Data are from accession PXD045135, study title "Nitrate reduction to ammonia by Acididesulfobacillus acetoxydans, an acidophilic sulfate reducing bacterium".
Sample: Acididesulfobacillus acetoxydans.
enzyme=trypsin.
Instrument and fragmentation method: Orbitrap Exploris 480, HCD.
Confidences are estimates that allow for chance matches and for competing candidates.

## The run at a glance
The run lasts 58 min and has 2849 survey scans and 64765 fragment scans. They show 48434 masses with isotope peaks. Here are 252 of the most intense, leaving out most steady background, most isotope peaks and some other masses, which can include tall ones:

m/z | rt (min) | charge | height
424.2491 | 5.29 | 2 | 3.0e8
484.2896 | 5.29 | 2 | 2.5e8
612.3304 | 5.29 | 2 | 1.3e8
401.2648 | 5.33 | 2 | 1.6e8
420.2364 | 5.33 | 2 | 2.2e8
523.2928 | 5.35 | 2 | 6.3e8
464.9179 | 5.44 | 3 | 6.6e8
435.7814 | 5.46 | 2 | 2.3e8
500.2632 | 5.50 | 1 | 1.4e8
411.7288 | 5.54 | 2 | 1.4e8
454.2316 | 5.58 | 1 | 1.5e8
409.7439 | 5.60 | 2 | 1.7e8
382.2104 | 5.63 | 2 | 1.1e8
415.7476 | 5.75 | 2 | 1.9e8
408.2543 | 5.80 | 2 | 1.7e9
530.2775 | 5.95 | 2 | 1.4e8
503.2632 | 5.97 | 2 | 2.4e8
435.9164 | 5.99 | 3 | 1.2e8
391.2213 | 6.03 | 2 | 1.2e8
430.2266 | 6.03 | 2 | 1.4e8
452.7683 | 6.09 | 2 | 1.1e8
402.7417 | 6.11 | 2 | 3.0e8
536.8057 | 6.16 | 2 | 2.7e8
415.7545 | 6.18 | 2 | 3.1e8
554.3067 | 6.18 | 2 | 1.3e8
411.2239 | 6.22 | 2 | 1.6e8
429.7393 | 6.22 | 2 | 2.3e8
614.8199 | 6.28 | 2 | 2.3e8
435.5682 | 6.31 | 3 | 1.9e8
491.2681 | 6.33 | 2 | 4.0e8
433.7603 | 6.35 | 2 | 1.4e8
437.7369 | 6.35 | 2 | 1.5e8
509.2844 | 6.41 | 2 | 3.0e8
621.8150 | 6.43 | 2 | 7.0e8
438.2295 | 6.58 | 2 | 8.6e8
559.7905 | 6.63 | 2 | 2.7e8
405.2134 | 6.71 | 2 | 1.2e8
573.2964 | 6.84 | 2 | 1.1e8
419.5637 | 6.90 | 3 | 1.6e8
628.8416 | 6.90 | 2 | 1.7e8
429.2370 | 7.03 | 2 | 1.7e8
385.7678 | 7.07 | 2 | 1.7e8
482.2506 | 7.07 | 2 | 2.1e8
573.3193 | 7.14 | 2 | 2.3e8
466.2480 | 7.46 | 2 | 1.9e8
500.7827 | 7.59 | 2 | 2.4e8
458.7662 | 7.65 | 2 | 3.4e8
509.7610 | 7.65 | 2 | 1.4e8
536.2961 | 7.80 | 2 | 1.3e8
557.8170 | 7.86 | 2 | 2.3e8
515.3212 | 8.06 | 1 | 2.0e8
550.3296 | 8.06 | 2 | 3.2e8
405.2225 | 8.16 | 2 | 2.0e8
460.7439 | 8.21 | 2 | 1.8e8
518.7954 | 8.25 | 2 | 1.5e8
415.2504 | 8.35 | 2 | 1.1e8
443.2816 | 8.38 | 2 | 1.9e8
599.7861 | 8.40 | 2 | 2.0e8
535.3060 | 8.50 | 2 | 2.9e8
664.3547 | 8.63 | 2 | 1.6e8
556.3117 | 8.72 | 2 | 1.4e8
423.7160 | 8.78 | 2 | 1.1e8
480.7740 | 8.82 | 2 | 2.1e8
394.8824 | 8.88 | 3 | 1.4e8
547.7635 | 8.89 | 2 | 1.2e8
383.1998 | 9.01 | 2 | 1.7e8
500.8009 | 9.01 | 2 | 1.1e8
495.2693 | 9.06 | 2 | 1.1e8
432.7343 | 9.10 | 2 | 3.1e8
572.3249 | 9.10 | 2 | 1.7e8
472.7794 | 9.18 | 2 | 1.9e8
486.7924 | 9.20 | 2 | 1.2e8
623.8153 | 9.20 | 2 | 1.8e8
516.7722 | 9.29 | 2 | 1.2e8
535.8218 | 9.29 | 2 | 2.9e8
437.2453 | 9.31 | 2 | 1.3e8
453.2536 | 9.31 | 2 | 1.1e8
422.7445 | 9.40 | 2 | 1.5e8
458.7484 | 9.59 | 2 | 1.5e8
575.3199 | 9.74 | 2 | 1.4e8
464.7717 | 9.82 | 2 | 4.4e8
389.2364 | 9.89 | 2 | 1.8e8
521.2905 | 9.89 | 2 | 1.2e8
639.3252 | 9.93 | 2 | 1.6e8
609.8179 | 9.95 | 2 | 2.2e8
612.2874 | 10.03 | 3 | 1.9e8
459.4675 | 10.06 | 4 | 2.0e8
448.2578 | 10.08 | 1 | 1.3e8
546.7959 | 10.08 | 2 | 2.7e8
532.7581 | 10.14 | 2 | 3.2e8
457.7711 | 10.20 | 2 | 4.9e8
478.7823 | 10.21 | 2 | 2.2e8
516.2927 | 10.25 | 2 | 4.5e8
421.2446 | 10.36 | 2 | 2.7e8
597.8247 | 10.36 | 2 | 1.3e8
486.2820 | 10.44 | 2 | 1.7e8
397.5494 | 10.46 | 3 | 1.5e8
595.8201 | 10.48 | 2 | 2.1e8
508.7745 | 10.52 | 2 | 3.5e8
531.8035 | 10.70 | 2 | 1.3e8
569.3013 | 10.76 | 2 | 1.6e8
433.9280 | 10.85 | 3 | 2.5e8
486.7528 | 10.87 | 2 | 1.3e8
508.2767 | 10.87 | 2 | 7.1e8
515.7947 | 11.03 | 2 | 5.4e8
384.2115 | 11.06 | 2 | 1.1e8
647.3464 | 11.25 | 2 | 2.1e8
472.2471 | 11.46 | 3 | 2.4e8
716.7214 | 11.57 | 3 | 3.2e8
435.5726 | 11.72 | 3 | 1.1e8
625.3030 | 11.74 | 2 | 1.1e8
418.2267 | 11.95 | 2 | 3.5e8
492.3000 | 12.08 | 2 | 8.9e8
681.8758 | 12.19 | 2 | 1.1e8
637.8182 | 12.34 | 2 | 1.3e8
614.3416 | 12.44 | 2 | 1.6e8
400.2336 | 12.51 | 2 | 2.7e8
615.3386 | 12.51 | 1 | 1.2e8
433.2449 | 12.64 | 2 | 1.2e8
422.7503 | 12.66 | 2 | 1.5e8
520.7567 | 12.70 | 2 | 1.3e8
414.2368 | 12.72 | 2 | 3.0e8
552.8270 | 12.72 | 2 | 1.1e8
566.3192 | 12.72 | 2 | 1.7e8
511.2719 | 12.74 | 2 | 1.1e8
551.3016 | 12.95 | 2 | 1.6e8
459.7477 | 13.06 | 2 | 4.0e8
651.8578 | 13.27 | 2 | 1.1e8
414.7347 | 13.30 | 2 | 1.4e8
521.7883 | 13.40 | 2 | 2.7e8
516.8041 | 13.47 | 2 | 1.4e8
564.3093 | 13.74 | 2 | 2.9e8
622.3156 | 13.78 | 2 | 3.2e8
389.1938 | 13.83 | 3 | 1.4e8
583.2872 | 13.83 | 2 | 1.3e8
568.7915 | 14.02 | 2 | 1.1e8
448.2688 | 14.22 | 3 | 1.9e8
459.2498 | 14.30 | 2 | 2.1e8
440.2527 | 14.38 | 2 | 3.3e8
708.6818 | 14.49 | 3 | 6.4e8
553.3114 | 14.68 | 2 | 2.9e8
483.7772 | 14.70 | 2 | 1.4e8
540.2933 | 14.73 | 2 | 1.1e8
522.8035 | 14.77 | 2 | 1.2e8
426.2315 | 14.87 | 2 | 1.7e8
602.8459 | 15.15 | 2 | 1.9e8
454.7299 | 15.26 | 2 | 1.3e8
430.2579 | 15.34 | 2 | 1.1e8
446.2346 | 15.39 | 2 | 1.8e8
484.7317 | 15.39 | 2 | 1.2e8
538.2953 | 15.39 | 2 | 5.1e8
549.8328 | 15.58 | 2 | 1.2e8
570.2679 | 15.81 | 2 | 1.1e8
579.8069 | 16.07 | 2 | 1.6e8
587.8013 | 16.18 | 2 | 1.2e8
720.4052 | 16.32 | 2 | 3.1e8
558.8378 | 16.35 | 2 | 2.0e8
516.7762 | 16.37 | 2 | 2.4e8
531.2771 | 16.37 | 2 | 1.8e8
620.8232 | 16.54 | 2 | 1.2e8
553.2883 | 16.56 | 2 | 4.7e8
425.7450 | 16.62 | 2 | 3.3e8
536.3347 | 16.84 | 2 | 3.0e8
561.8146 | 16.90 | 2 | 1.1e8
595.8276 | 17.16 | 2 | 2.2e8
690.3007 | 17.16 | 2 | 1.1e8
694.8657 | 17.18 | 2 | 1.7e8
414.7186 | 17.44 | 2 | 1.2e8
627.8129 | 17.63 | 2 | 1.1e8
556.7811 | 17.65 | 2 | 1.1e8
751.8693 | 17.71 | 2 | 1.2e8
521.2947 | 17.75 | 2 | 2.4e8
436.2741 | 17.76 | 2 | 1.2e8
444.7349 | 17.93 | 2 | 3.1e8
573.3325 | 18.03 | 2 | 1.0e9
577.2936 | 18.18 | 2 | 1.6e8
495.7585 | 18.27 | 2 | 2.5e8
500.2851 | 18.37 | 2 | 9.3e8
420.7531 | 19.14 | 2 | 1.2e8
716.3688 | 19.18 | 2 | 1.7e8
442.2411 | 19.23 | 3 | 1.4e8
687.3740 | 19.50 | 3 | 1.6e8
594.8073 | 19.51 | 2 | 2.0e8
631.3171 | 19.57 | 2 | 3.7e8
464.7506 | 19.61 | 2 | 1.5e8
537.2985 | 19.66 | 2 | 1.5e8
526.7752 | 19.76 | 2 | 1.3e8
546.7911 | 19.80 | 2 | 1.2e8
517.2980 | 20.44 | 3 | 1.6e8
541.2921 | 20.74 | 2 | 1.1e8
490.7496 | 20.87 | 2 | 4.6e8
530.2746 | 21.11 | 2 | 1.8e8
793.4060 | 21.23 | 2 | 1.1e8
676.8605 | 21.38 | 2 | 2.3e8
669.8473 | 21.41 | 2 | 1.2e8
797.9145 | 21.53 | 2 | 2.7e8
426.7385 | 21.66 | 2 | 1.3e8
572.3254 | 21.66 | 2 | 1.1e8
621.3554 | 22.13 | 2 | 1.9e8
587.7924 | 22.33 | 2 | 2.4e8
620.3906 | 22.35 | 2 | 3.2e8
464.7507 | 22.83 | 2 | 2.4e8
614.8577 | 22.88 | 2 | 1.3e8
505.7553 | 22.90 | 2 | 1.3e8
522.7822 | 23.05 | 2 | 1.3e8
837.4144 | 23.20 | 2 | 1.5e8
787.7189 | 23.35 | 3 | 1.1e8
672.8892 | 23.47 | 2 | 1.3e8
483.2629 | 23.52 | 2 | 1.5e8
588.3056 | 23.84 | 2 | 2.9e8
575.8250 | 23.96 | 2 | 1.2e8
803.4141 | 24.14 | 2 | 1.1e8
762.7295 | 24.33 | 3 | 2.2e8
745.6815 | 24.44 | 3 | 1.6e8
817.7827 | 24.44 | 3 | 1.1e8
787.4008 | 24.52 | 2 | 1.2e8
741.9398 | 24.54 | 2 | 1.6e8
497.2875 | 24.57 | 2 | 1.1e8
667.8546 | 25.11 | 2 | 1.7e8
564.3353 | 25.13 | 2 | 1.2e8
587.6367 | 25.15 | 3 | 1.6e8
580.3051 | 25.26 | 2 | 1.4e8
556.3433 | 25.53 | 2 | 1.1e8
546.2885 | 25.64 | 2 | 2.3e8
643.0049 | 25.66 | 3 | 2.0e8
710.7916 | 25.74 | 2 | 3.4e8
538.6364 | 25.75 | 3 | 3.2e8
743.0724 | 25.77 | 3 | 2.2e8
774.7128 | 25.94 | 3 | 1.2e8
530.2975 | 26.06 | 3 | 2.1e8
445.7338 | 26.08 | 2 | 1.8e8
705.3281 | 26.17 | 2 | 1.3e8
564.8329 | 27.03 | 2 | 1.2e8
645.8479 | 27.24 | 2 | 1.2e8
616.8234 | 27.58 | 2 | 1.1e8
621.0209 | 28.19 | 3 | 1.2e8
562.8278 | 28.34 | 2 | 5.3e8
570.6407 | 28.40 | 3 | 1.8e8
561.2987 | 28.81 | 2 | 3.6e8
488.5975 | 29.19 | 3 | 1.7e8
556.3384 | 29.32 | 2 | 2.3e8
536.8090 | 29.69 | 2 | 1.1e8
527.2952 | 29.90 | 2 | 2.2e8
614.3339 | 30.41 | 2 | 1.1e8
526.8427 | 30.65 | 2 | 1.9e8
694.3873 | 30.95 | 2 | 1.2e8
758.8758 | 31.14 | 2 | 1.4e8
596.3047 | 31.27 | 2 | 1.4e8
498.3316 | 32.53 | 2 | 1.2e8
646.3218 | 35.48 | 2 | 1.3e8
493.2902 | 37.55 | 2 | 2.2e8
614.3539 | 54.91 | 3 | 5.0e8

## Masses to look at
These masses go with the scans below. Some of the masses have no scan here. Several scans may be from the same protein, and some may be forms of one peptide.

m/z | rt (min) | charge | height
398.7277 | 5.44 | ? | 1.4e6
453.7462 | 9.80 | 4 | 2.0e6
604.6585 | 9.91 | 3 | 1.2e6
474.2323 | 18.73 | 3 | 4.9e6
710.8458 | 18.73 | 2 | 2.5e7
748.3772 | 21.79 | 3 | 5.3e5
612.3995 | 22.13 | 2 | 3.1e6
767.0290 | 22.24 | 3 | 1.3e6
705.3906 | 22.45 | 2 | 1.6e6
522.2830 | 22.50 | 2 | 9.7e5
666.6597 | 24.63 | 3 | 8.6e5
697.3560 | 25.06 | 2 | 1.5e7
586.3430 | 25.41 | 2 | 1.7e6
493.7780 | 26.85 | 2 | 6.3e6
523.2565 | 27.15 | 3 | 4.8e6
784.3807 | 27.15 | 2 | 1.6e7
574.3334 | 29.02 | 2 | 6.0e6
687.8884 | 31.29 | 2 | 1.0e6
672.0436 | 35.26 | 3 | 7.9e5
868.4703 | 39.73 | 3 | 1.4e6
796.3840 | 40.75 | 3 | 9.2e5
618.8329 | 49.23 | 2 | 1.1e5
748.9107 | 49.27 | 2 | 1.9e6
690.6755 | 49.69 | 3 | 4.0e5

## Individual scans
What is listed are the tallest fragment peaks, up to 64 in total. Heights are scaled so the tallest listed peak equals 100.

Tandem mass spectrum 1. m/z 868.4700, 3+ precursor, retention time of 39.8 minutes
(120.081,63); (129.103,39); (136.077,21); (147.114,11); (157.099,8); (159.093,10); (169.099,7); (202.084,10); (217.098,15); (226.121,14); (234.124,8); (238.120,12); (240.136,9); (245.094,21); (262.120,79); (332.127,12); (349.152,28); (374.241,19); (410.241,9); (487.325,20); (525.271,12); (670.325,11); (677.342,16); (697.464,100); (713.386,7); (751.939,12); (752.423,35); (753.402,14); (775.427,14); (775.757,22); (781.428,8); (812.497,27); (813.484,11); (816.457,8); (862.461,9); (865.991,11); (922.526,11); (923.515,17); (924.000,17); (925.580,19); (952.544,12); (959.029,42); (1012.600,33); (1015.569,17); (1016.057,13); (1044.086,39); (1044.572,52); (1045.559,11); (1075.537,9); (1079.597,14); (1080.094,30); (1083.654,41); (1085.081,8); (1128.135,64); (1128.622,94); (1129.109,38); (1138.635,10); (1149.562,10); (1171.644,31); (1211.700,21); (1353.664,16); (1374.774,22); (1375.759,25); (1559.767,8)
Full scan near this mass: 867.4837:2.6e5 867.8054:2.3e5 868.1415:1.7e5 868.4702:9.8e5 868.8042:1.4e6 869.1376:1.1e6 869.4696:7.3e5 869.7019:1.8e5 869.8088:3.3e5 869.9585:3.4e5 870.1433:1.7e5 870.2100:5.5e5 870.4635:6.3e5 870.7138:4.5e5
Peak labels:
147.114	y1 +K
374.241	y4 +GGL
487.325	y5 +L
697.464	y7 +PI
812.497	y8 +D
925.580	y9 +L
1012.600	y10 +S
1083.654	y11 +A
1211.700	y12 +Q
1374.774	y13 +Y
751.939	y14++ +K
816.457	y15++ +E
865.991	y16++ +V
923.515	y17++ +D
959.029	y18++ +A
1015.569	y19++ +L
1044.086	y20++ +G
1079.597	y21++ +A
1128.135	y22++ +P
752.423	y22+++
1171.644	y23++ +S
781.428	y23+++
262.120	b2 +FN
349.152	b3 +S
129.103	y1-H2O
245.094	b2-NH3
332.127	b3-NH3
670.325	b7-NH3
234.124	a2
862.461	prec-H2O+++
169.099	internal PA
202.084	internal NS
226.121	internal PAG
410.241	internal PAGLA
525.271	internal PAGLAD
120.081	imm F
136.077	imm Y
1080.094	y21++ iso1
Best hit: FNSPAGLADVEKYQASLDPILGGLK
Conf.: 99%

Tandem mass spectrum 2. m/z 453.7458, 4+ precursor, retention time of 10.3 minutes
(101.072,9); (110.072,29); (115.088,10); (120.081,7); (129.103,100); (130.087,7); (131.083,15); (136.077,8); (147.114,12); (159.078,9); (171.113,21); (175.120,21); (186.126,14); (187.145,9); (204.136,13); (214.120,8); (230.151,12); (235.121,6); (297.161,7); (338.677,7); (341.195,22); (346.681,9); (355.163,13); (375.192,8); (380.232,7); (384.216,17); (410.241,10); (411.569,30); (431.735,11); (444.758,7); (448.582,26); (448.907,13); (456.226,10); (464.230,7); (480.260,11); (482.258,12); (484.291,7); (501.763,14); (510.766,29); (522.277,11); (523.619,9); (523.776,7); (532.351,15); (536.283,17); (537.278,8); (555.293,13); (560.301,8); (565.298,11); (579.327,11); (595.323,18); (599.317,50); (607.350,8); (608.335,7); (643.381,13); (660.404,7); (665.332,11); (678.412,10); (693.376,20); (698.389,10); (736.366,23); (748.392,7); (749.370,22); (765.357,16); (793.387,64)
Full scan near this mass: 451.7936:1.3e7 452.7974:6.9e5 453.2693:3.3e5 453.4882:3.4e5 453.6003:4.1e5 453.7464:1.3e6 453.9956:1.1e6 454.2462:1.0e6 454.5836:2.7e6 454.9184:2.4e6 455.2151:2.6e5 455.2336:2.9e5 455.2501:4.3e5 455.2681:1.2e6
Peak labels:
147.114	y1 +K
204.136	y2 +G
341.195	y3 +H
456.226	y4 +D
555.293	y5 +V
346.681	y6++ +H
749.370	y7 +G
375.192	y7++
431.735	y8++ +I
482.258	y9++ +T
510.766	y10++ +G
560.301	y11++ +V
230.151	b2 +TK
480.260	b4 +PH[+15.9949]
579.327	b5 +V
693.376	b6 +N
129.103	y1-H2O
130.087	y1-NH3
186.126	y2-H2O
537.278	y5-H2O
501.763	y10-H2O++
338.677	b6-NH3++
464.230	internal PH[+15.9949]VN
110.072	imm H
Best hit: TKPH[+15.9949]VNVGTIGHVDHGK
Conf.: 55%
Alternatives: TKP[+15.9949]HVNVGTIGHVDHGK, 15%; another sequence or form, 30%

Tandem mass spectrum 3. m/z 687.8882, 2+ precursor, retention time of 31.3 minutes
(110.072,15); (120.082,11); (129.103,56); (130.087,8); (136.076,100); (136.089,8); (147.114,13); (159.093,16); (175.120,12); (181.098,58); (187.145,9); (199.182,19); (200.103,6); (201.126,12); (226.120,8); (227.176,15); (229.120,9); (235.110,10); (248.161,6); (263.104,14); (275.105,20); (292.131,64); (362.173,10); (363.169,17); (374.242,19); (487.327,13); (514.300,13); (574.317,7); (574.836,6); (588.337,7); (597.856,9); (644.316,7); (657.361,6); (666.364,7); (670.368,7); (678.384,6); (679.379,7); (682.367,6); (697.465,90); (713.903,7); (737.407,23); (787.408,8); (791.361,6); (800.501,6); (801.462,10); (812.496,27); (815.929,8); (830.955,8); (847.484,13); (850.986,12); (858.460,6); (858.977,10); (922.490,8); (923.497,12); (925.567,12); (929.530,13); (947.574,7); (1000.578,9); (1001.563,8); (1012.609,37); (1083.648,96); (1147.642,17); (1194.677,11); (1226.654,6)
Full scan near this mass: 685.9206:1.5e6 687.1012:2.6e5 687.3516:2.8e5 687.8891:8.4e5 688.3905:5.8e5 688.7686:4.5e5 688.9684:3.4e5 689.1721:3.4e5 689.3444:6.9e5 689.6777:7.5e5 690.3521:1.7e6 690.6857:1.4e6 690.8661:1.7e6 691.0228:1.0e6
Relative to scan 1, the neutral mass is about 1228.63 Da lighter. Shared peaks include scan 1's y1, y4, y5, y7, y8, y10 and y11.
Peak labels:
147.114	y1 +K
374.242	y4 +GGL
487.327	y5 +L
697.465	y7 +PI
812.496	y8 +D
1012.609	y10 +SL
1083.648	y11 +A
292.131	b2 +YQ
363.169	b3 +A
129.103	y1-H2O
130.087	y1-NH3
1194.677	y12-NH3
275.105	b2-NH3
679.379	prec-NH3++
199.182	internal IL-CO
200.103	internal QA
201.126	internal SL
227.176	internal IL
229.120	internal LD
136.076	imm Y
Best hit: YQASLDPILGGLK
Conf.: 99%

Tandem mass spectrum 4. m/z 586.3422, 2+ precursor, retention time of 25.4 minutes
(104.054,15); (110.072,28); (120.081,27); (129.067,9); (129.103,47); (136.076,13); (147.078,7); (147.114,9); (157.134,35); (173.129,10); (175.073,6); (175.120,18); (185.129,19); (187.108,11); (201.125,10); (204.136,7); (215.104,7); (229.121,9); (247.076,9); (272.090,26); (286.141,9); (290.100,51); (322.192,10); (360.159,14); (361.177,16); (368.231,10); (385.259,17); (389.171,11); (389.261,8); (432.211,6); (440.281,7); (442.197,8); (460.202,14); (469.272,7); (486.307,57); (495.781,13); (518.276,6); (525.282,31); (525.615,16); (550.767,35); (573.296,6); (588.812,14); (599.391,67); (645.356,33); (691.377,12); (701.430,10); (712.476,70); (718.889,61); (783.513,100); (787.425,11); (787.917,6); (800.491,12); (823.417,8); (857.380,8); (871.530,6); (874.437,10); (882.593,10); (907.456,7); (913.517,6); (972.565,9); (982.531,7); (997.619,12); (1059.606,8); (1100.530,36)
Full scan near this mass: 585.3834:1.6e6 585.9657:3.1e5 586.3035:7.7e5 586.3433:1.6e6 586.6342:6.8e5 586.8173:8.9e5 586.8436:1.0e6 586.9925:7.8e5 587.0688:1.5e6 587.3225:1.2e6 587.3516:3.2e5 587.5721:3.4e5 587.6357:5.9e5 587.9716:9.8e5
Peak labels:
175.120	y1 +R
385.259	y3 +PL
486.307	y4 +T
599.391	y5 +I
712.476	y6 +L
783.513	y7 +A
882.593	y8 +V
997.619	y9 +D
175.073	b2 +SS
290.100	b3 +D
389.171	b4 +V
460.202	b5 +A
573.296	b6 +L
787.425	b8 +IT
368.231	y3-NH3
272.090	b3-H2O
442.197	b5-H2O
147.078	a2
361.177	a4
432.211	a5
157.134	internal AL-CO
185.129	internal AL
187.108	internal DV-CO
215.104	internal DV
286.141	internal DVA
Best hit: SSDVALITPLR
Conf.: 99%

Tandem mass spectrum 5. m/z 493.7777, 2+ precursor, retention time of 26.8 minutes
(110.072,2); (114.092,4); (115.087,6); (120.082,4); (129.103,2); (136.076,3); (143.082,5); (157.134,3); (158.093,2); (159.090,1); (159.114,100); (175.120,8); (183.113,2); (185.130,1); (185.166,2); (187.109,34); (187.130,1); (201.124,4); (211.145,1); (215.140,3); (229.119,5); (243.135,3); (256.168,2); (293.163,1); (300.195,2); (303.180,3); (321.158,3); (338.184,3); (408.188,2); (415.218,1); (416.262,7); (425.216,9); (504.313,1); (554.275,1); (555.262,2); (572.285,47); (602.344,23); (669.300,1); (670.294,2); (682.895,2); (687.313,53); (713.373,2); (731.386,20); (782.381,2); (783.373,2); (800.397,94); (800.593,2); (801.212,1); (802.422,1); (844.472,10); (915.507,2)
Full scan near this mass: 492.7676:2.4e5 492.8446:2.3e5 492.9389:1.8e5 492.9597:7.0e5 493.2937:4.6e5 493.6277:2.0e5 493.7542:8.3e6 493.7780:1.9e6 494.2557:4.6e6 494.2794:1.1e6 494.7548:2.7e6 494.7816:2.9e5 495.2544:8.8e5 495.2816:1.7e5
Peak labels:
175.120	y1 +R
303.180	y2 +Q
416.262	y3 +L
602.344	y4 +W
731.386	y5 +E
844.472	y6 +L
915.507	y7 +A
143.082	b2 +AA
256.168	b3 +L
158.093	y1-NH3
293.163	y4-NH3++
713.373	y5-H2O
115.087	a2
159.090	imm W
Best hit: AALEWLQR
Conf.: 99%
Likely co-fragmented peptide: SVLDFSYR [z=2] - b2 187.109, b3 300.195, y2 338.184, b4 415.218, y3 425.216, y4 572.285, y5 687.313, y6 800.397

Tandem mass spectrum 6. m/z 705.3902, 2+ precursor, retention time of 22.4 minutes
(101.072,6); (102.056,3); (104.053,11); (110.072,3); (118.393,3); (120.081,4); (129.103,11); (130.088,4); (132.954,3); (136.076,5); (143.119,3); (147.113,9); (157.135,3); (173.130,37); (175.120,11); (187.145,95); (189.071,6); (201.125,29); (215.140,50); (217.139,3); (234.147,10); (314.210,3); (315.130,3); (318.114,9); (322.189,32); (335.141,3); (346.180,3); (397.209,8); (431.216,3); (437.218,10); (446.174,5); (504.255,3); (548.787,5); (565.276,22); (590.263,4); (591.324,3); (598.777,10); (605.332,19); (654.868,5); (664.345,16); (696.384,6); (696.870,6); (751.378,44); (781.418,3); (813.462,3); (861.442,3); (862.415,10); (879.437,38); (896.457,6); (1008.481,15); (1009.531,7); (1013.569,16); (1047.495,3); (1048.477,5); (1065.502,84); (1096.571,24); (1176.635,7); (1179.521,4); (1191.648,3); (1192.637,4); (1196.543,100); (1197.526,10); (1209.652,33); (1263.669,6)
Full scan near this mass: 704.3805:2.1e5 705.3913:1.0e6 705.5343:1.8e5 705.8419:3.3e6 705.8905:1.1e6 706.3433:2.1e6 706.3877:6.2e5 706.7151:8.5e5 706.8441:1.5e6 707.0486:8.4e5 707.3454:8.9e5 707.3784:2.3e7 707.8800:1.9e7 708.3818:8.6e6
Peak labels:
147.113	y1 +K
234.147	y2 +S
397.209	y3 +Y
781.418	y6 +RLD
896.457	y7 +D
1009.531	y8 +I
1096.571	y9 +S
548.787	y9++
1209.652	y10 +L
605.332	y10++
654.868	y11++ +V
201.125	b2 +TV
314.210	b3 +L
1013.569	b9
1176.635	b10 +Y
1263.669	b11 +S
129.103	y1-H2O
130.088	y1-NH3
879.437	y7-NH3
1191.648	y10-H2O
1192.637	y10-NH3
173.130	a2
696.384	prec-H2O++
696.870	prec-NH3++
136.076	imm Y
Best hit: TVLSIDRLDYSK
Conf.: 99%
Likely co-fragmented peptide: TIMGEQSVQDFR [z=2] - y1 175.120, b2 215.140, y2 322.189, b3 346.180, y3 437.218, y4 565.276, y5 664.345, y6 751.378, y8 1008.481, y9 1065.502, y10 1196.543

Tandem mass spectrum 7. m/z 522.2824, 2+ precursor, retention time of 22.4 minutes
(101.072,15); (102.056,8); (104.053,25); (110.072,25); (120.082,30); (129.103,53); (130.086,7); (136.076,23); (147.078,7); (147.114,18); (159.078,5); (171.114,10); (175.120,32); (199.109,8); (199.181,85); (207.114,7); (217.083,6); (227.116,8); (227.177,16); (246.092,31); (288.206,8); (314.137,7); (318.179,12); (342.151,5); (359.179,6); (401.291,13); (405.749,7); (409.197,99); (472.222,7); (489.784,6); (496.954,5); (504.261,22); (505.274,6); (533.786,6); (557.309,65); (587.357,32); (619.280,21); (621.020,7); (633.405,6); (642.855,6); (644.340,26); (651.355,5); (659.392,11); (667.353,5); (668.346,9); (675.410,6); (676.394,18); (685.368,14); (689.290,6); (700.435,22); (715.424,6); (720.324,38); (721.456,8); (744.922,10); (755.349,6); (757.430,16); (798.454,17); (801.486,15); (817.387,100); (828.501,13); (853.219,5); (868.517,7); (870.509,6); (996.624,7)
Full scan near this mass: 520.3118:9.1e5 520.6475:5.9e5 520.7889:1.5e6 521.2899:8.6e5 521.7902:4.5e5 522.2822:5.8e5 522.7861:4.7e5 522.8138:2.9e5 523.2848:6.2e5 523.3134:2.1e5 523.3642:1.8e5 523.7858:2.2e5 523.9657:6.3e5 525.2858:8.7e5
Peak labels:
147.114	y1 +K
318.179	y3 +GN
504.261	y4 +W
619.280	y5 +D
720.324	y6 +T
817.387	y7 +P
409.197	y7++
227.177	b2 +LL
129.103	y1-H2O
130.086	y1-NH3
199.181	a2
314.137	internal PTD
Best hit: LLPTDWGNK
Conf.: 99%
Likely co-fragmented peptide: SRTLADLIR [z=2] - y1 175.120, y2 288.206, y3 401.291, y5 587.357, b6 644.340, y6 700.435, y7 801.486, b8 870.509

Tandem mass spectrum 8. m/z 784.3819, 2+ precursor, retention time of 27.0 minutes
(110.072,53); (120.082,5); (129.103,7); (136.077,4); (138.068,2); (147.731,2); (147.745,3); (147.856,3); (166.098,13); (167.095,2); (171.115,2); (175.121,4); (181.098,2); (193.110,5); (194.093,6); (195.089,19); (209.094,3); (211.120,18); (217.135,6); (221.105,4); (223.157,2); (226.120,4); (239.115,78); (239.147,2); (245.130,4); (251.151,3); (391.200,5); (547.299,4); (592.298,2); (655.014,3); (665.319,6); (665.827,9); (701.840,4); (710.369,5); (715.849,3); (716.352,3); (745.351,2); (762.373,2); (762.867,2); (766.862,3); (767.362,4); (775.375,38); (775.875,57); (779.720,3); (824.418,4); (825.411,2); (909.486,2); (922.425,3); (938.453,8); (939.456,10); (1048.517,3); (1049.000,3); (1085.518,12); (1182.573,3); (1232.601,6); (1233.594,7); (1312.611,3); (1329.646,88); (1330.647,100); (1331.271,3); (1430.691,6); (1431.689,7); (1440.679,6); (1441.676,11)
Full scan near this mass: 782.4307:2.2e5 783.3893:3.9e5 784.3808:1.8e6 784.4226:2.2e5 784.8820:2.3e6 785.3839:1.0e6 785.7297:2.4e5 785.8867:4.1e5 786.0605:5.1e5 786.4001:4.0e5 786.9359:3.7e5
Peak labels:
391.200	y3 +PQF
547.299	y4 +R
710.369	y5 +Y
824.418	y6 +N
938.453	y7 +N
1085.518	y8 +F
1232.601	y9 +F
1329.646	y10 +P
665.319	y10++
1430.691	y11 +T
715.849	y11++
239.115	b2 +HT
701.840	b11++
1312.611	y10-NH3
221.105	b2-H2O
211.120	a2
775.375	prec-H2O++
775.875	prec-NH3++
217.135	internal PF-CO
226.120	internal PQ
245.130	internal PF
110.072	imm H
120.082	imm F
136.077	imm Y
665.827	y10++ iso1
716.352	y11++ iso1
1233.594	y9 iso1
1330.647	y10 iso1
1431.689	y11 iso1
Best hit: HTPFFNNYRPQF
Conf.: 99%

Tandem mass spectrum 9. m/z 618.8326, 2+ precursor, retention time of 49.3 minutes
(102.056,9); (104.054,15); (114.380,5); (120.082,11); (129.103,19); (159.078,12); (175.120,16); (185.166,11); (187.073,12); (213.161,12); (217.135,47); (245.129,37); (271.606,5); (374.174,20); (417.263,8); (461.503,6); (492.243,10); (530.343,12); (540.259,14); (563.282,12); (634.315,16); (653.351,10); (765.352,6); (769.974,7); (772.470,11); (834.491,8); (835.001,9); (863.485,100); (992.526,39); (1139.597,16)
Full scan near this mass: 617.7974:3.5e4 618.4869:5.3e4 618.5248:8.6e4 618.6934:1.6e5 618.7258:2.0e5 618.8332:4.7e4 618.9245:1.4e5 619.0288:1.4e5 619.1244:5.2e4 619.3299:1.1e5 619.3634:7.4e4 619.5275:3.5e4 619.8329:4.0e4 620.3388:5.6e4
Peak labels:
175.120	y1 +R
540.259	y4 +AMY
653.351	y5 +L
863.485	y7 +PL
992.526	y8 +E
1139.597	y9 +F
245.129	b2 +PF
374.174	b3 +E
217.135	a2
102.056	imm E
104.054	imm M
120.082	imm F
Best hit: PFEPLLAMYR
Conf.: 99%

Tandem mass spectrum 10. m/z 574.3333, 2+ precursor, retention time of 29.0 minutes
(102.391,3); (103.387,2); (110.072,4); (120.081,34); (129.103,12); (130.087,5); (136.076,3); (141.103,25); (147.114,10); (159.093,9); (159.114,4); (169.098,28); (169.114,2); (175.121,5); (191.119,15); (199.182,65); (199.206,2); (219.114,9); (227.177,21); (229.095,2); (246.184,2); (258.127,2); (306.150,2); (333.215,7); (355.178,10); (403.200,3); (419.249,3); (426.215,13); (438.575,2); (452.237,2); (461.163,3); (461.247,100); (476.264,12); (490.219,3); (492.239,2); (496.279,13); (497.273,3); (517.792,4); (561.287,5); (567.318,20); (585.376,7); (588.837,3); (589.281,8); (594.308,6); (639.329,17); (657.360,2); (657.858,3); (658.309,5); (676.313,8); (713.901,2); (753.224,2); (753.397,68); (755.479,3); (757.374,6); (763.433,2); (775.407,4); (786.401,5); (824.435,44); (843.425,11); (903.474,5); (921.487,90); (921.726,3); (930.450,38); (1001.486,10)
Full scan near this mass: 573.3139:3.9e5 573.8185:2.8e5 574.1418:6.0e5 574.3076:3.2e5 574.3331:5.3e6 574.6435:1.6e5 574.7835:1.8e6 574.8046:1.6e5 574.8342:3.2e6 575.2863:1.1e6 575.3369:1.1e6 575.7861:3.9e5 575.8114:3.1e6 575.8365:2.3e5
Peak labels:
147.114	y1 +K
246.184	y2 +V
333.215	y3 +S
496.279	y4 +Y
567.318	y5 +A
753.397	y6 +W
824.435	y7 +A
921.487	y8 +P
461.247	y8++
517.792	y9++ +L
227.177	b2 +IL
129.103	y1-H2O
130.087	y1-NH3
903.474	y8-H2O
199.182	a2
141.103	internal PA-CO
169.098	internal PA
258.127	internal AW
355.178	internal PAW
426.215	internal PAWA
589.281	internal PAWAY
676.313	internal PAWAYS
136.076	imm Y
159.093	imm W
Best hit: ILPAWAYSVK
Conf.: 99%
Likely co-fragmented peptide: FASGFYGPFR [z=2] - y1 175.121, b2 219.114, y4 476.264, y5 639.329, y6 786.401, y7 843.425, y8 930.450, y9 1001.486

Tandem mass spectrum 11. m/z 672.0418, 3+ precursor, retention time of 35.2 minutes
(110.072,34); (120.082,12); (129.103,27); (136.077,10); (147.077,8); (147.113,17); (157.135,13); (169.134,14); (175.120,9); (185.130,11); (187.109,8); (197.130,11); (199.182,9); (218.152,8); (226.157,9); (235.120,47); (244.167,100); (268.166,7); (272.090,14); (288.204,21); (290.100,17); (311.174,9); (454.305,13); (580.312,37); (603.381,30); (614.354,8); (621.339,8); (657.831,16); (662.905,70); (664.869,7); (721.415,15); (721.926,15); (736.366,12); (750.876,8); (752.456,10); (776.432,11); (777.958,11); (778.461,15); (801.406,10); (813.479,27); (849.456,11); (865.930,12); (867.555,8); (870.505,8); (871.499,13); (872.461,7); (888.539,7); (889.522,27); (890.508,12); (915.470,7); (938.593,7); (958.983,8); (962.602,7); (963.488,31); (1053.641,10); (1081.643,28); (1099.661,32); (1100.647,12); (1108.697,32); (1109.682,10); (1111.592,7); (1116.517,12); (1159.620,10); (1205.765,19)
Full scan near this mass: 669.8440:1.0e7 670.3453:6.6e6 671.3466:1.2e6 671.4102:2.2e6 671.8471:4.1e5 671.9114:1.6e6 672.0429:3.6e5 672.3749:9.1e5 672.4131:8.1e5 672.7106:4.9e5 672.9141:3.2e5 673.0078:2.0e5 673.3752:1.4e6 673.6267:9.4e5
Peak labels:
147.113	y1 +K
218.152	y2 +A
614.354	y11++
664.869	y12++ +T
721.415	y13++ +I
777.958	y14++ +L
813.479	y15++ +A
290.100	b3 +SSD
129.103	y1-H2O
272.090	b3-H2O
147.077	a2
778.461	y14++ iso1
Best hit: SSDVALITPLRDGMNLIAK
Conf.: 90%

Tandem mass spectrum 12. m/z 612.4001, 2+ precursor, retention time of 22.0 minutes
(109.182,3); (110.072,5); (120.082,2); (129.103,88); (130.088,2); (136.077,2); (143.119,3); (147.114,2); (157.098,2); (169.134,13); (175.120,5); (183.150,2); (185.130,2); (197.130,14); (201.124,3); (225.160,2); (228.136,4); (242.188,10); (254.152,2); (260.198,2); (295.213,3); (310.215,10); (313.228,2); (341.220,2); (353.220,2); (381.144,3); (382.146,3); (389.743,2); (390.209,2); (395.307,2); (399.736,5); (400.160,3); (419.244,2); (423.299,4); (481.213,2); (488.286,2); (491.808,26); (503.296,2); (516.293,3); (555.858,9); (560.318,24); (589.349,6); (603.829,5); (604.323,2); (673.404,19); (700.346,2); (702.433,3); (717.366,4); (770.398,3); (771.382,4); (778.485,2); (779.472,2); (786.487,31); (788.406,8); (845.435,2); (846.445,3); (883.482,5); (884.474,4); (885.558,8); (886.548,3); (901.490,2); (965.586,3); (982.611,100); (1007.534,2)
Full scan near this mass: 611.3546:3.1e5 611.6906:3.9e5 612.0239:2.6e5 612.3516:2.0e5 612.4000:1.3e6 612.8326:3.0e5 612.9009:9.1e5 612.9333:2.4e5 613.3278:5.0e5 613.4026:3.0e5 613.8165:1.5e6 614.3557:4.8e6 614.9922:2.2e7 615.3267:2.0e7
Peak labels:
175.120	y1 +R
390.209	y3 +SQ
503.296	y4 +L
560.318	y5 +G
673.404	y6 +L
786.487	y7 +L
885.558	y8 +V
982.611	y9 +P
491.808	y9++
555.858	y10++ +K
242.188	b2 +IK
965.586	y9-NH3
225.160	b2-NH3
169.134	internal PV-CO
197.130	internal PV
201.124	internal LS
310.215	internal PVL
423.299	internal PVLL
Best hit: IKPVLLGLSQR
Conf.: 99%

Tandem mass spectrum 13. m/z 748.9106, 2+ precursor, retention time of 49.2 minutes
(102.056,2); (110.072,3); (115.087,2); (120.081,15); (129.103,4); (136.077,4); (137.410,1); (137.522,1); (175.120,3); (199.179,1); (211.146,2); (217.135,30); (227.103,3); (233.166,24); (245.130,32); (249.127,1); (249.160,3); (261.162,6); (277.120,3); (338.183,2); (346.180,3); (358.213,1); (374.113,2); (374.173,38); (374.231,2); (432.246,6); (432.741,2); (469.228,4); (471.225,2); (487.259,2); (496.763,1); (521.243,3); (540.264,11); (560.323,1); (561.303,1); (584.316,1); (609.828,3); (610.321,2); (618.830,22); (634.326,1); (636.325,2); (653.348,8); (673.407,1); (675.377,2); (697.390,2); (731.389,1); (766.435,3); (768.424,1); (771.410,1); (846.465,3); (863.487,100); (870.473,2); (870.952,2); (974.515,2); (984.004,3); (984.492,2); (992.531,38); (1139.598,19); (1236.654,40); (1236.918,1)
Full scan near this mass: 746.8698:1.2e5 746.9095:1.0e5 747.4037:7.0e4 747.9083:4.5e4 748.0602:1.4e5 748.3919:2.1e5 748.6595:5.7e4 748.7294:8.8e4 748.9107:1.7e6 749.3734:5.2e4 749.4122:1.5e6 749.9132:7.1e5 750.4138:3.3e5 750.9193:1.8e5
Against scan 9, the neutral mass is about 260.16 Da heavier. Recurring here: scan 9's y1, y4, y5, y7, y8 and y9. Moved by the same mass: scan 9's b3 to 634.326 (b5 here).
Peak labels:
175.120	y1 +R
338.183	y2 +Y
469.228	y3 +M
540.264	y4 +A
653.348	y5 +L
766.435	y6 +L
863.487	y7 +P
432.246	y7++
992.531	y8 +E
496.763	y8++
1139.598	y9 +F
1236.654	y10 +P
618.830	y10++
675.377	y11++ +L
261.162	b2 +FL
358.213	b3 +P
634.326	b5 +FE
731.389	b6 +P
636.325	y5-NH3
846.465	y7-NH3
974.515	y8-H2O
561.303	y9-H2O++
609.828	y10-H2O++
610.321	y10-NH3++
233.166	a2
211.146	internal LP
217.135	internal PF-CO
227.103	internal EP
245.130	internal PF
249.127	internal FE-CO
277.120	internal FE
374.173	internal PFE
471.225	internal PFEP
487.259	internal LPFE
584.316	internal PFEPL
102.056	imm E
120.081	imm F
136.077	imm Y
Best hit: FLPFEPLLAMYR
Conf.: 99%

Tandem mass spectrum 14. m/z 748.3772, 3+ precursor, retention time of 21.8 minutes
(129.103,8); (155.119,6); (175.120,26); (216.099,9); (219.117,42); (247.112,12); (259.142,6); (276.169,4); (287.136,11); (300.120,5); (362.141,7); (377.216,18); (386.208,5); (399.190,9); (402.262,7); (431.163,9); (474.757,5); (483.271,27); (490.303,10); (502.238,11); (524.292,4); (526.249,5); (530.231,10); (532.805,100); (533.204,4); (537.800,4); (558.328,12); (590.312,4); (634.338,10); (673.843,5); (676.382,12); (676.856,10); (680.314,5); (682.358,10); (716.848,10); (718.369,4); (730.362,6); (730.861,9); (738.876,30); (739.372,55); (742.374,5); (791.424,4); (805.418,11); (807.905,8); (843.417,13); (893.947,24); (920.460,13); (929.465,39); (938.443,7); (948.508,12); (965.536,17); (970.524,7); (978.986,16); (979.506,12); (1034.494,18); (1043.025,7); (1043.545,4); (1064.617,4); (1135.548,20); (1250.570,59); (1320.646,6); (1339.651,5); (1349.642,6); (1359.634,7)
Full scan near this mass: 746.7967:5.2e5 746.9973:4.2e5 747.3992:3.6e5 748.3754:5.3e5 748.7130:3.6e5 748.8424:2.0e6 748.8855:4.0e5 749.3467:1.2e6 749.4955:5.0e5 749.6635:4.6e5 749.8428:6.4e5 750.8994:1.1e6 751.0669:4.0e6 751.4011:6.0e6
Peak labels:
175.120	y1 +R
676.856	y11++
807.905	y13++ +FD
843.417	y14++ +A
893.947	y15++ +T
929.465	y16++ +A
978.986	y17++ +V
1043.025	y19++ +GA
216.099	b3 +TGG
287.136	b4 +A
386.208	b5 +V
979.506	y8-NH3
920.460	y16-H2O++
1034.494	y19-NH3++
259.142	a4
742.374	prec-H2O+++
Best hit: TGGAVATAFDQIDKAPE[-18.0106]ERER
Conf.: 10%
Alternatives: TGGAVATAFDQIDKAPEE[-18.0106]RER, 10%; TGGAVATAFDQID[-18.0106]KAPEERER, 5%; TGGAVATAFDQIDKAPEERE[-18.0106]R, 5%; another sequence or form, 70%

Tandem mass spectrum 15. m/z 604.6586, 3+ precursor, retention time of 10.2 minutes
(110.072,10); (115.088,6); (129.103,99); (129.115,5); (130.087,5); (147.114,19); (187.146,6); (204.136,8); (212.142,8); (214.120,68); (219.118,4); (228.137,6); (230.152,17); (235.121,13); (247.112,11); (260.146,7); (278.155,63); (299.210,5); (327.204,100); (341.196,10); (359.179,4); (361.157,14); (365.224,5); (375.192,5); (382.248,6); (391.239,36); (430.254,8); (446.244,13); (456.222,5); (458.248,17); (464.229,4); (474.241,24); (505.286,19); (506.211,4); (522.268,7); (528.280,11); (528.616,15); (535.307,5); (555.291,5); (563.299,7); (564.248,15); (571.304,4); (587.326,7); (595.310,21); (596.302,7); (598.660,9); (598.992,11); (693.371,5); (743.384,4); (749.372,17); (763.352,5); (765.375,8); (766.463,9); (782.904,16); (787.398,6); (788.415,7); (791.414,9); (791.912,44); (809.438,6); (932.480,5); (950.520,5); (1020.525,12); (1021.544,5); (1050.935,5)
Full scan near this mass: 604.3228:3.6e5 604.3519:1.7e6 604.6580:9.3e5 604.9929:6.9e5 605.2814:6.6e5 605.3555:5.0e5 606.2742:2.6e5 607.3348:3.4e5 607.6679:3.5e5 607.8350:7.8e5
Peak labels:
147.114	y1 +K
204.136	y2 +G
341.196	y3 +H
456.222	y4 +D
555.291	y5 +V
749.372	y7 +GH
375.192	y7++
1020.525	y10 +GTI
743.384	y14++
791.912	y15++ +P
528.280	y15+++
230.152	b2 +TK
327.204	b3 +P
693.371	b6 +H[+15.9949]VN
950.520	b9 +VGT
129.103	y1-H2O
130.087	y1-NH3
782.904	y15-H2O++
212.142	b2-H2O
299.210	a3
598.660	prec-H2O+++
464.229	internal PH[+15.9949]VN
563.299	internal PH[+15.9949]VNV
110.072	imm H
528.616	y15+++ iso1
598.992	prec-H2O+++ iso1
Best hit: TKPH[+15.9949]VNVGTIGHVDHGK
Conf.: 70%
Alternatives: another sequence or form, 30%

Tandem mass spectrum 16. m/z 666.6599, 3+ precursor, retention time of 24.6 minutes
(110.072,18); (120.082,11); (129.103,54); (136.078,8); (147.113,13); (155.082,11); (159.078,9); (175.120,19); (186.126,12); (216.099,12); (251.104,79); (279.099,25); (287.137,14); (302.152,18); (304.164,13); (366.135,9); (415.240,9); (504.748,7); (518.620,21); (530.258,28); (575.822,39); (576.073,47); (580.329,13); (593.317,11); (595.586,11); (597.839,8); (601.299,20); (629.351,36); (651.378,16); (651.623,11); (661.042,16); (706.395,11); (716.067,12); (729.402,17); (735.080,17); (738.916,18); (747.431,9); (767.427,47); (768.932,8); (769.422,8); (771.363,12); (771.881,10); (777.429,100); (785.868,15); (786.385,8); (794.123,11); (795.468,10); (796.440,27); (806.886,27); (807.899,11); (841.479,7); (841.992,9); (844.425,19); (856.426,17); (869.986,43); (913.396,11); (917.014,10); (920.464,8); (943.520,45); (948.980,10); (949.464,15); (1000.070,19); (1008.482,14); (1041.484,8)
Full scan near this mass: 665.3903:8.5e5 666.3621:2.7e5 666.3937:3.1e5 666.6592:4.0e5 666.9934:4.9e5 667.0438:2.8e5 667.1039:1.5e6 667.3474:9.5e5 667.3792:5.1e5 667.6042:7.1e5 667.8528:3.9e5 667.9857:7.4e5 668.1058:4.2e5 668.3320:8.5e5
Peak labels:
175.120	y1 +R
304.164	y2 +E
530.258	y4 +PE
601.299	y5 +A
729.402	y6 +K
844.425	y7 +D
771.363	y13++
806.886	y14++ +A
856.426	y15++ +V
920.464	y17++ +GA
948.980	y18++ +G
159.078	b2 +TG
216.099	b3 +G
287.137	b4 +A
913.396	b10
1041.484	b11 +Q
120.082	imm F
Best hit: TGGAVATAFDQIDKAPEER + a sodium ion in place of a proton (+21.982 Da) (site open)
Conf.: 90%

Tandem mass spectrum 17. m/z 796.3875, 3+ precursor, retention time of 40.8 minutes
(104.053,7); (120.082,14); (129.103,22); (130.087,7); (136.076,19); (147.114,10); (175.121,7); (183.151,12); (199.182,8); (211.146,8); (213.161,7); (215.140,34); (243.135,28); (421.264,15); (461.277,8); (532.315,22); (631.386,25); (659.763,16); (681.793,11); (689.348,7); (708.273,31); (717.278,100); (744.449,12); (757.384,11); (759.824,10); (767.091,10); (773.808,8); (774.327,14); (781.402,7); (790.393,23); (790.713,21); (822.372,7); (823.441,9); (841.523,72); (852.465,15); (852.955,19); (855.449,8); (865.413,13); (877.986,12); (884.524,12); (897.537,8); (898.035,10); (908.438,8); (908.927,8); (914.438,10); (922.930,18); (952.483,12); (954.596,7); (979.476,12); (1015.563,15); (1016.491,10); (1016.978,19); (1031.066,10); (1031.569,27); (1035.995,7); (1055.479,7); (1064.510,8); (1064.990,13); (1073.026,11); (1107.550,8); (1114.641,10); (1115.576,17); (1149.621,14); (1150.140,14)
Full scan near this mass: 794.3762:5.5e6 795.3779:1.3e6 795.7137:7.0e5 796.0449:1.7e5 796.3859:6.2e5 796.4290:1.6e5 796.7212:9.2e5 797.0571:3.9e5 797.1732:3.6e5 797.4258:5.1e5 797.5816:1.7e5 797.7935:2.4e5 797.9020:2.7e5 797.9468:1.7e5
Peak labels:
147.114	y1 +K
461.277	y5
532.315	y6 +A
631.386	y7 +V
744.449	y8 +I
841.523	y9 +P
421.264	y9++
954.596	y10 +I
908.438	y17++
1016.491	y19++ +SE
1073.026	y20++ +L
243.135	b2 +EL
129.103	y1-H2O
130.087	y1-NH3
1064.510	y20-NH3++
215.140	a2
790.393	prec-H2O+++
790.713	prec-NH3+++
120.082	imm F
136.076	imm Y
Best hit: ELLSEYEFPGDDIPIVAGSGLK with a calcium ion in place of two protons (+37.947 Da) (unlocalised)
Conf.: 40%
Alternatives: another sequence or form, 60%

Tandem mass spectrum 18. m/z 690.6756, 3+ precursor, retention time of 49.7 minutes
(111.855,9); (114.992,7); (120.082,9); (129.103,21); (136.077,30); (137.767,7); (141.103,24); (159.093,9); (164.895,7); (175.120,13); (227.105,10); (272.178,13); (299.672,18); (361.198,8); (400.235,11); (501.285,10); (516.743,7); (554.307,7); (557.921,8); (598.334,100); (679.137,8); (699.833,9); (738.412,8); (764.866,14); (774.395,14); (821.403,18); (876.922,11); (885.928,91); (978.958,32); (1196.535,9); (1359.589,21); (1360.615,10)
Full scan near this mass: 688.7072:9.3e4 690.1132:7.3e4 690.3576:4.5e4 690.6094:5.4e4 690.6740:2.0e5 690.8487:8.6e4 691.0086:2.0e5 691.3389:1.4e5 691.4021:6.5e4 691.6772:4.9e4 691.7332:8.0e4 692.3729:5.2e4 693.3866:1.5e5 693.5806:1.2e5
Peak labels:
175.120	y1 +R
400.235	y3 +PQ
501.285	y4 +T
598.334	y5 +P
299.672	y5++
764.866	y13++
821.403	y14++ +L
885.928	y15++ +E
978.958	y16++ +W
1196.535	b10
1359.589	b11 +Y
876.922	y15-H2O++
272.178	a2
136.077	imm Y
159.093	imm W
Best hit: IWELMDAIDSYIPTPQR + a sodium ion in place of a proton (+21.982 Da) (site open)
Conf.: 90%

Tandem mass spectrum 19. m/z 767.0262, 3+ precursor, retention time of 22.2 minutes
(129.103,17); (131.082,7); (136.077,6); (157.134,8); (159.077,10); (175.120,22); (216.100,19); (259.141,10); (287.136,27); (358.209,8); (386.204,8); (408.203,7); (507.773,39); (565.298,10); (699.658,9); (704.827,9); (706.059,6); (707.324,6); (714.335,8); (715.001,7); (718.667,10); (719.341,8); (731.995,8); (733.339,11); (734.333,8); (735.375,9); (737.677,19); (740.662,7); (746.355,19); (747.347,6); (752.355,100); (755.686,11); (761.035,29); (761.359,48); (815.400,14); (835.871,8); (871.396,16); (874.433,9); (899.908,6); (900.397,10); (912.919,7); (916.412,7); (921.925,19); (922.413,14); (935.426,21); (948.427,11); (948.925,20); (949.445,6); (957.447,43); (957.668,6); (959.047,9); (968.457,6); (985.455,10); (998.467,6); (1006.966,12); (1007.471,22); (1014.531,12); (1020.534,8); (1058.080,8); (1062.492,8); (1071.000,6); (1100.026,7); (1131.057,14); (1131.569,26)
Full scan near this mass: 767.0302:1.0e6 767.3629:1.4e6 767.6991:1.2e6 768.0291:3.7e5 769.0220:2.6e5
Compared with scan 16, the neutral mass is about 301.10 Da heavier. Shared peaks include scan 16's b2, b3, b4 and y1. Shifted by that mass, divided by the ion's charge: that scan's y13++ to 921.925 (y15++ here), y14++ to 957.447 (y16++ here), y15++ to 1006.966 (y17++ here), y17++ to 1071.000 (y19++ here).
Peak labels:
175.120	y1 +R
815.400	y6
408.203	y6++
1014.531	y8 +KA
507.773	y8++
704.827	y11++ +QID[+37.9469]
835.871	y13++ +FD
871.396	y14++ +A
921.925	y15++ +T
957.447	y16++ +A
1006.966	y17++ +V
1071.000	y19++ +GA
714.335	y19+++
159.077	b2 +TG
216.100	b3 +G
287.136	b4 +A
386.204	b5 +V
707.324	b14++
998.467	b19++
912.919	y15-H2O++
948.427	y16-H2O++
948.925	y16-NH3++
1062.492	y19-NH3++
734.333	b15-NH3++
131.082	a2
259.141	a4
358.209	a5
761.035	prec-H2O+++
761.359	prec-NH3+++
1007.471	y17++ iso1
Best hit: TGGAVATAFDQIDKAPEERER + a calcium ion in place of two protons (+37.947 Da) (site open)
Conf.: 90%

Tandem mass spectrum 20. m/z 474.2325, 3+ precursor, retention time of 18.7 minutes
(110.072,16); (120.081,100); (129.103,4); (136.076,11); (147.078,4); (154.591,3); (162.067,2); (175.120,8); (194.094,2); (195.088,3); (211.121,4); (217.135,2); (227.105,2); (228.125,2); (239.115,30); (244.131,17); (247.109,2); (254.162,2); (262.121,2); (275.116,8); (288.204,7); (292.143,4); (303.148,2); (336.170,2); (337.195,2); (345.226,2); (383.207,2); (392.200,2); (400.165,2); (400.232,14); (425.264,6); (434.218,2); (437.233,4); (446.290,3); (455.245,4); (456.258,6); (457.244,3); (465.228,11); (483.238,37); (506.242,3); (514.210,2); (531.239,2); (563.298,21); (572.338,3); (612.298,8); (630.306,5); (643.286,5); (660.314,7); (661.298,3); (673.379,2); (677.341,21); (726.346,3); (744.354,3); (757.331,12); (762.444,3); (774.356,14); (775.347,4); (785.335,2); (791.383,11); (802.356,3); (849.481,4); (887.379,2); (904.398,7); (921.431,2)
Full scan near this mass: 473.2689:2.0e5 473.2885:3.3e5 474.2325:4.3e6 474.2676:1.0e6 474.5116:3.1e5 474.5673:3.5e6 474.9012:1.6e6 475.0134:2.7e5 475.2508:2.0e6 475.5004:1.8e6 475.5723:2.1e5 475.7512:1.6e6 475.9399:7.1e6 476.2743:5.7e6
Compared with scan 8, the neutral mass is about 147.07 Da lighter. The peaks in common include scan 8's b2. Moved by the same mass: that scan's y3 to 244.131 (y2 here), y4 to 400.232 (y3 here), y5 to 563.298 (y4 here), y6 to 677.341 (y5 here), y7 to 791.383 (y6 here).
Peak labels:
147.078	y1 +Q
244.131	y2 +P
400.232	y3 +R
563.298	y4 +Y
677.341	y5 +N
791.383	y6 +N
239.115	b2 +HT
336.170	b3 +P
483.238	b4 +F
630.306	b5 +F
744.354	b6 +N
227.105	y2-NH3
383.207	y3-NH3
660.314	y5-NH3
774.356	y6-NH3
921.431	y7-NH3
465.228	b4-H2O
612.298	b5-H2O
726.346	b6-H2O
211.121	a2
455.245	a4
254.162	internal RP
262.121	internal FN
392.200	internal PFF
434.218	internal NYR
506.242	internal PFFN
110.072	imm H
120.081	imm F
136.076	imm Y
Best hit: HTPFFNNYRPQ
Conf.: 99%

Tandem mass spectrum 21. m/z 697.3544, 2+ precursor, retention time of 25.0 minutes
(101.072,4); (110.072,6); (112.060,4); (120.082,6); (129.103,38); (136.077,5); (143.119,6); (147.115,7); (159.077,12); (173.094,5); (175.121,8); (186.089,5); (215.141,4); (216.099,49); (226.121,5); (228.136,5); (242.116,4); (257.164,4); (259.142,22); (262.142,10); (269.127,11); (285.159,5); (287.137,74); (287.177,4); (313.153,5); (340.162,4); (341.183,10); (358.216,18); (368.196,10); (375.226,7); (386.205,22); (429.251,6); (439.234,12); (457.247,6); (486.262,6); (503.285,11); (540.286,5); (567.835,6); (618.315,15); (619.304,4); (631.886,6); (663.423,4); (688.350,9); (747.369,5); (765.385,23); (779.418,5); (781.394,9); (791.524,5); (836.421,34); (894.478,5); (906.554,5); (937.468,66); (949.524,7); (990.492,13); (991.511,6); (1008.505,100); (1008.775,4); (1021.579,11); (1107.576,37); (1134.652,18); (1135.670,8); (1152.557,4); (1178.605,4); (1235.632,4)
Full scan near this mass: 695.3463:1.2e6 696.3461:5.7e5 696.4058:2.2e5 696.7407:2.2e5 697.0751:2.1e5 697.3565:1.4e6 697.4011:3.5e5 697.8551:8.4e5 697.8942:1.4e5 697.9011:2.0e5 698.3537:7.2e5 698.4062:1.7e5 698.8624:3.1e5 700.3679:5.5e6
Against scan 16, the neutral mass is about 604.26 Da lighter. Shared peaks include scan 16's b2, b3 and b4.
Peak labels:
147.115	y1 +K
262.142	y2 +D
375.226	y3 +I
503.285	y4 +Q
618.315	y5 +D
765.385	y6 +F
836.421	y7 +A
937.468	y8 +T
1008.505	y9 +A
1107.576	y10 +V
1178.605	y11 +A
1235.632	y12 +G
159.077	b2 +TG
216.099	b3 +G
287.137	b4 +A
386.205	b5 +V
457.247	b6 +A
129.103	y1-H2O
486.262	y4-NH3
747.369	y6-H2O
990.492	y9-H2O
269.127	b4-H2O
368.196	b5-H2O
439.234	b6-H2O
540.286	b7-H2O
259.142	a4
429.251	a6
688.350	prec-H2O++
173.094	internal AT
186.089	internal GGA
228.136	internal GAV
285.159	internal GGAV
101.072	imm Q
120.082	imm F
Best hit: TGGAVATAFDQIDK
Conf.: 99%
Likely co-fragmented peptide: MKLDDKLYLVR [z=2] - y1 175.121, y5 663.423, y6 791.524, y8 1021.579, y9 1134.652

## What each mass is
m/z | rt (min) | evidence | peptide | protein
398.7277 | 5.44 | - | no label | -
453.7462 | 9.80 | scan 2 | TKPH[+15.9949]VNVGTIGHVDHGK (uncertain) | tuf, if the peptide is right
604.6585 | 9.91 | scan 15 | TKPH[+15.9949]VNVGTIGHVDHGK (uncertain) | tuf, if the peptide is right
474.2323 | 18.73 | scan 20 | HTPFFNNYRPQ | tuf
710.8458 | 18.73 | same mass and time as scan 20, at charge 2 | HTPFFNNYRPQ | tuf
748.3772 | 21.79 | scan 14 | TGGAVATAFDQIDKAPE[-18.0106]ERER (only a guess) | tuf, if the peptide is right
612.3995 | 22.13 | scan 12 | IKPVLLGLSQR | Alpha,alpha-trehalose-phosphate synthase [UDP-forming] A (A0A8S0Y270)
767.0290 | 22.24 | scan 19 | TGGAVATAFDQIDKAPEERER + a calcium ion in place of two protons (+37.947 Da) (site open) | tuf
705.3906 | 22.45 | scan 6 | TVLSIDRLDYSK | Alpha,alpha-trehalose-phosphate synthase [UDP-forming] A (A0A8S0Y270)
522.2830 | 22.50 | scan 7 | LLPTDWGNK | Alpha,alpha-trehalose-phosphate synthase [UDP-forming] A (A0A8S0Y270)
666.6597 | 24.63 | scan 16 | TGGAVATAFDQIDKAPEER plus a sodium ion in place of a proton (+21.982 Da), site not determined | tuf
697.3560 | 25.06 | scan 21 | TGGAVATAFDQIDK | tuf
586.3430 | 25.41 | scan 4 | SSDVALITPLR | Alpha,alpha-trehalose-phosphate synthase [UDP-forming] A (A0A8S0Y270)
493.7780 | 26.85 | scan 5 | AALEWLQR | Alpha,alpha-trehalose-phosphate synthase [UDP-forming] A (A0A8S0Y270)
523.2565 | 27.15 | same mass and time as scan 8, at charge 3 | HTPFFNNYRPQF | tuf
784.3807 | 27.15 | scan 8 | HTPFFNNYRPQF | tuf
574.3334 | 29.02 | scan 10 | ILPAWAYSVK | Alpha,alpha-trehalose-phosphate synthase [UDP-forming] A (A0A8S0Y270)
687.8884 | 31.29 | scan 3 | YQASLDPILGGLK | Alpha,alpha-trehalose-phosphate synthase [UDP-forming] A (A0A8S0Y270)
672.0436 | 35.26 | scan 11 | SSDVALITPLRDGMNLIAK | Alpha,alpha-trehalose-phosphate synthase [UDP-forming] A (A0A8S0Y270)
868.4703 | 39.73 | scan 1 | FNSPAGLADVEKYQASLDPILGGLK | Alpha,alpha-trehalose-phosphate synthase [UDP-forming] A (A0A8S0Y270)
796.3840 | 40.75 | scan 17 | ELLSEYEFPGDDIPIVAGSGLK plus a calcium ion in place of two protons (+37.947 Da), site not determined (only a guess) | tuf, if the peptide is right
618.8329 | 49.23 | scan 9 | PFEPLLAMYR | Alpha,alpha-trehalose-phosphate synthase [UDP-forming] A (A0A8S0Y270)
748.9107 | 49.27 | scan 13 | FLPFEPLLAMYR | Alpha,alpha-trehalose-phosphate synthase [UDP-forming] A (A0A8S0Y270)
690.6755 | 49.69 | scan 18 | IWELMDAIDSYIPTPQR + a sodium ion in place of a proton (+21.982 Da) (site open) | tuf

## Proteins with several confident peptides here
- Scans 1, 3, 4, 5, 6, 7, 9, 10, 11, 12 and 13: 11 peptides of Alpha,alpha-trehalose-phosphate synthase [UDP-forming] A (DEACI_1038, A0A8S0Y270). These scans cover residues 182-190, 250-286, 357-387, 606-616, 682-689 and 710-719 of its 765 residues.
- Scans 8, 16, 18, 19, 20 and 21: 6 peptides of Elongation factor Tu (tuf, A0A8S0W6T7). These scans cover residues 39-59, 194-210 and 326-337 of its 400 residues. Scans 2, 14, 15 and 17 may belong here too.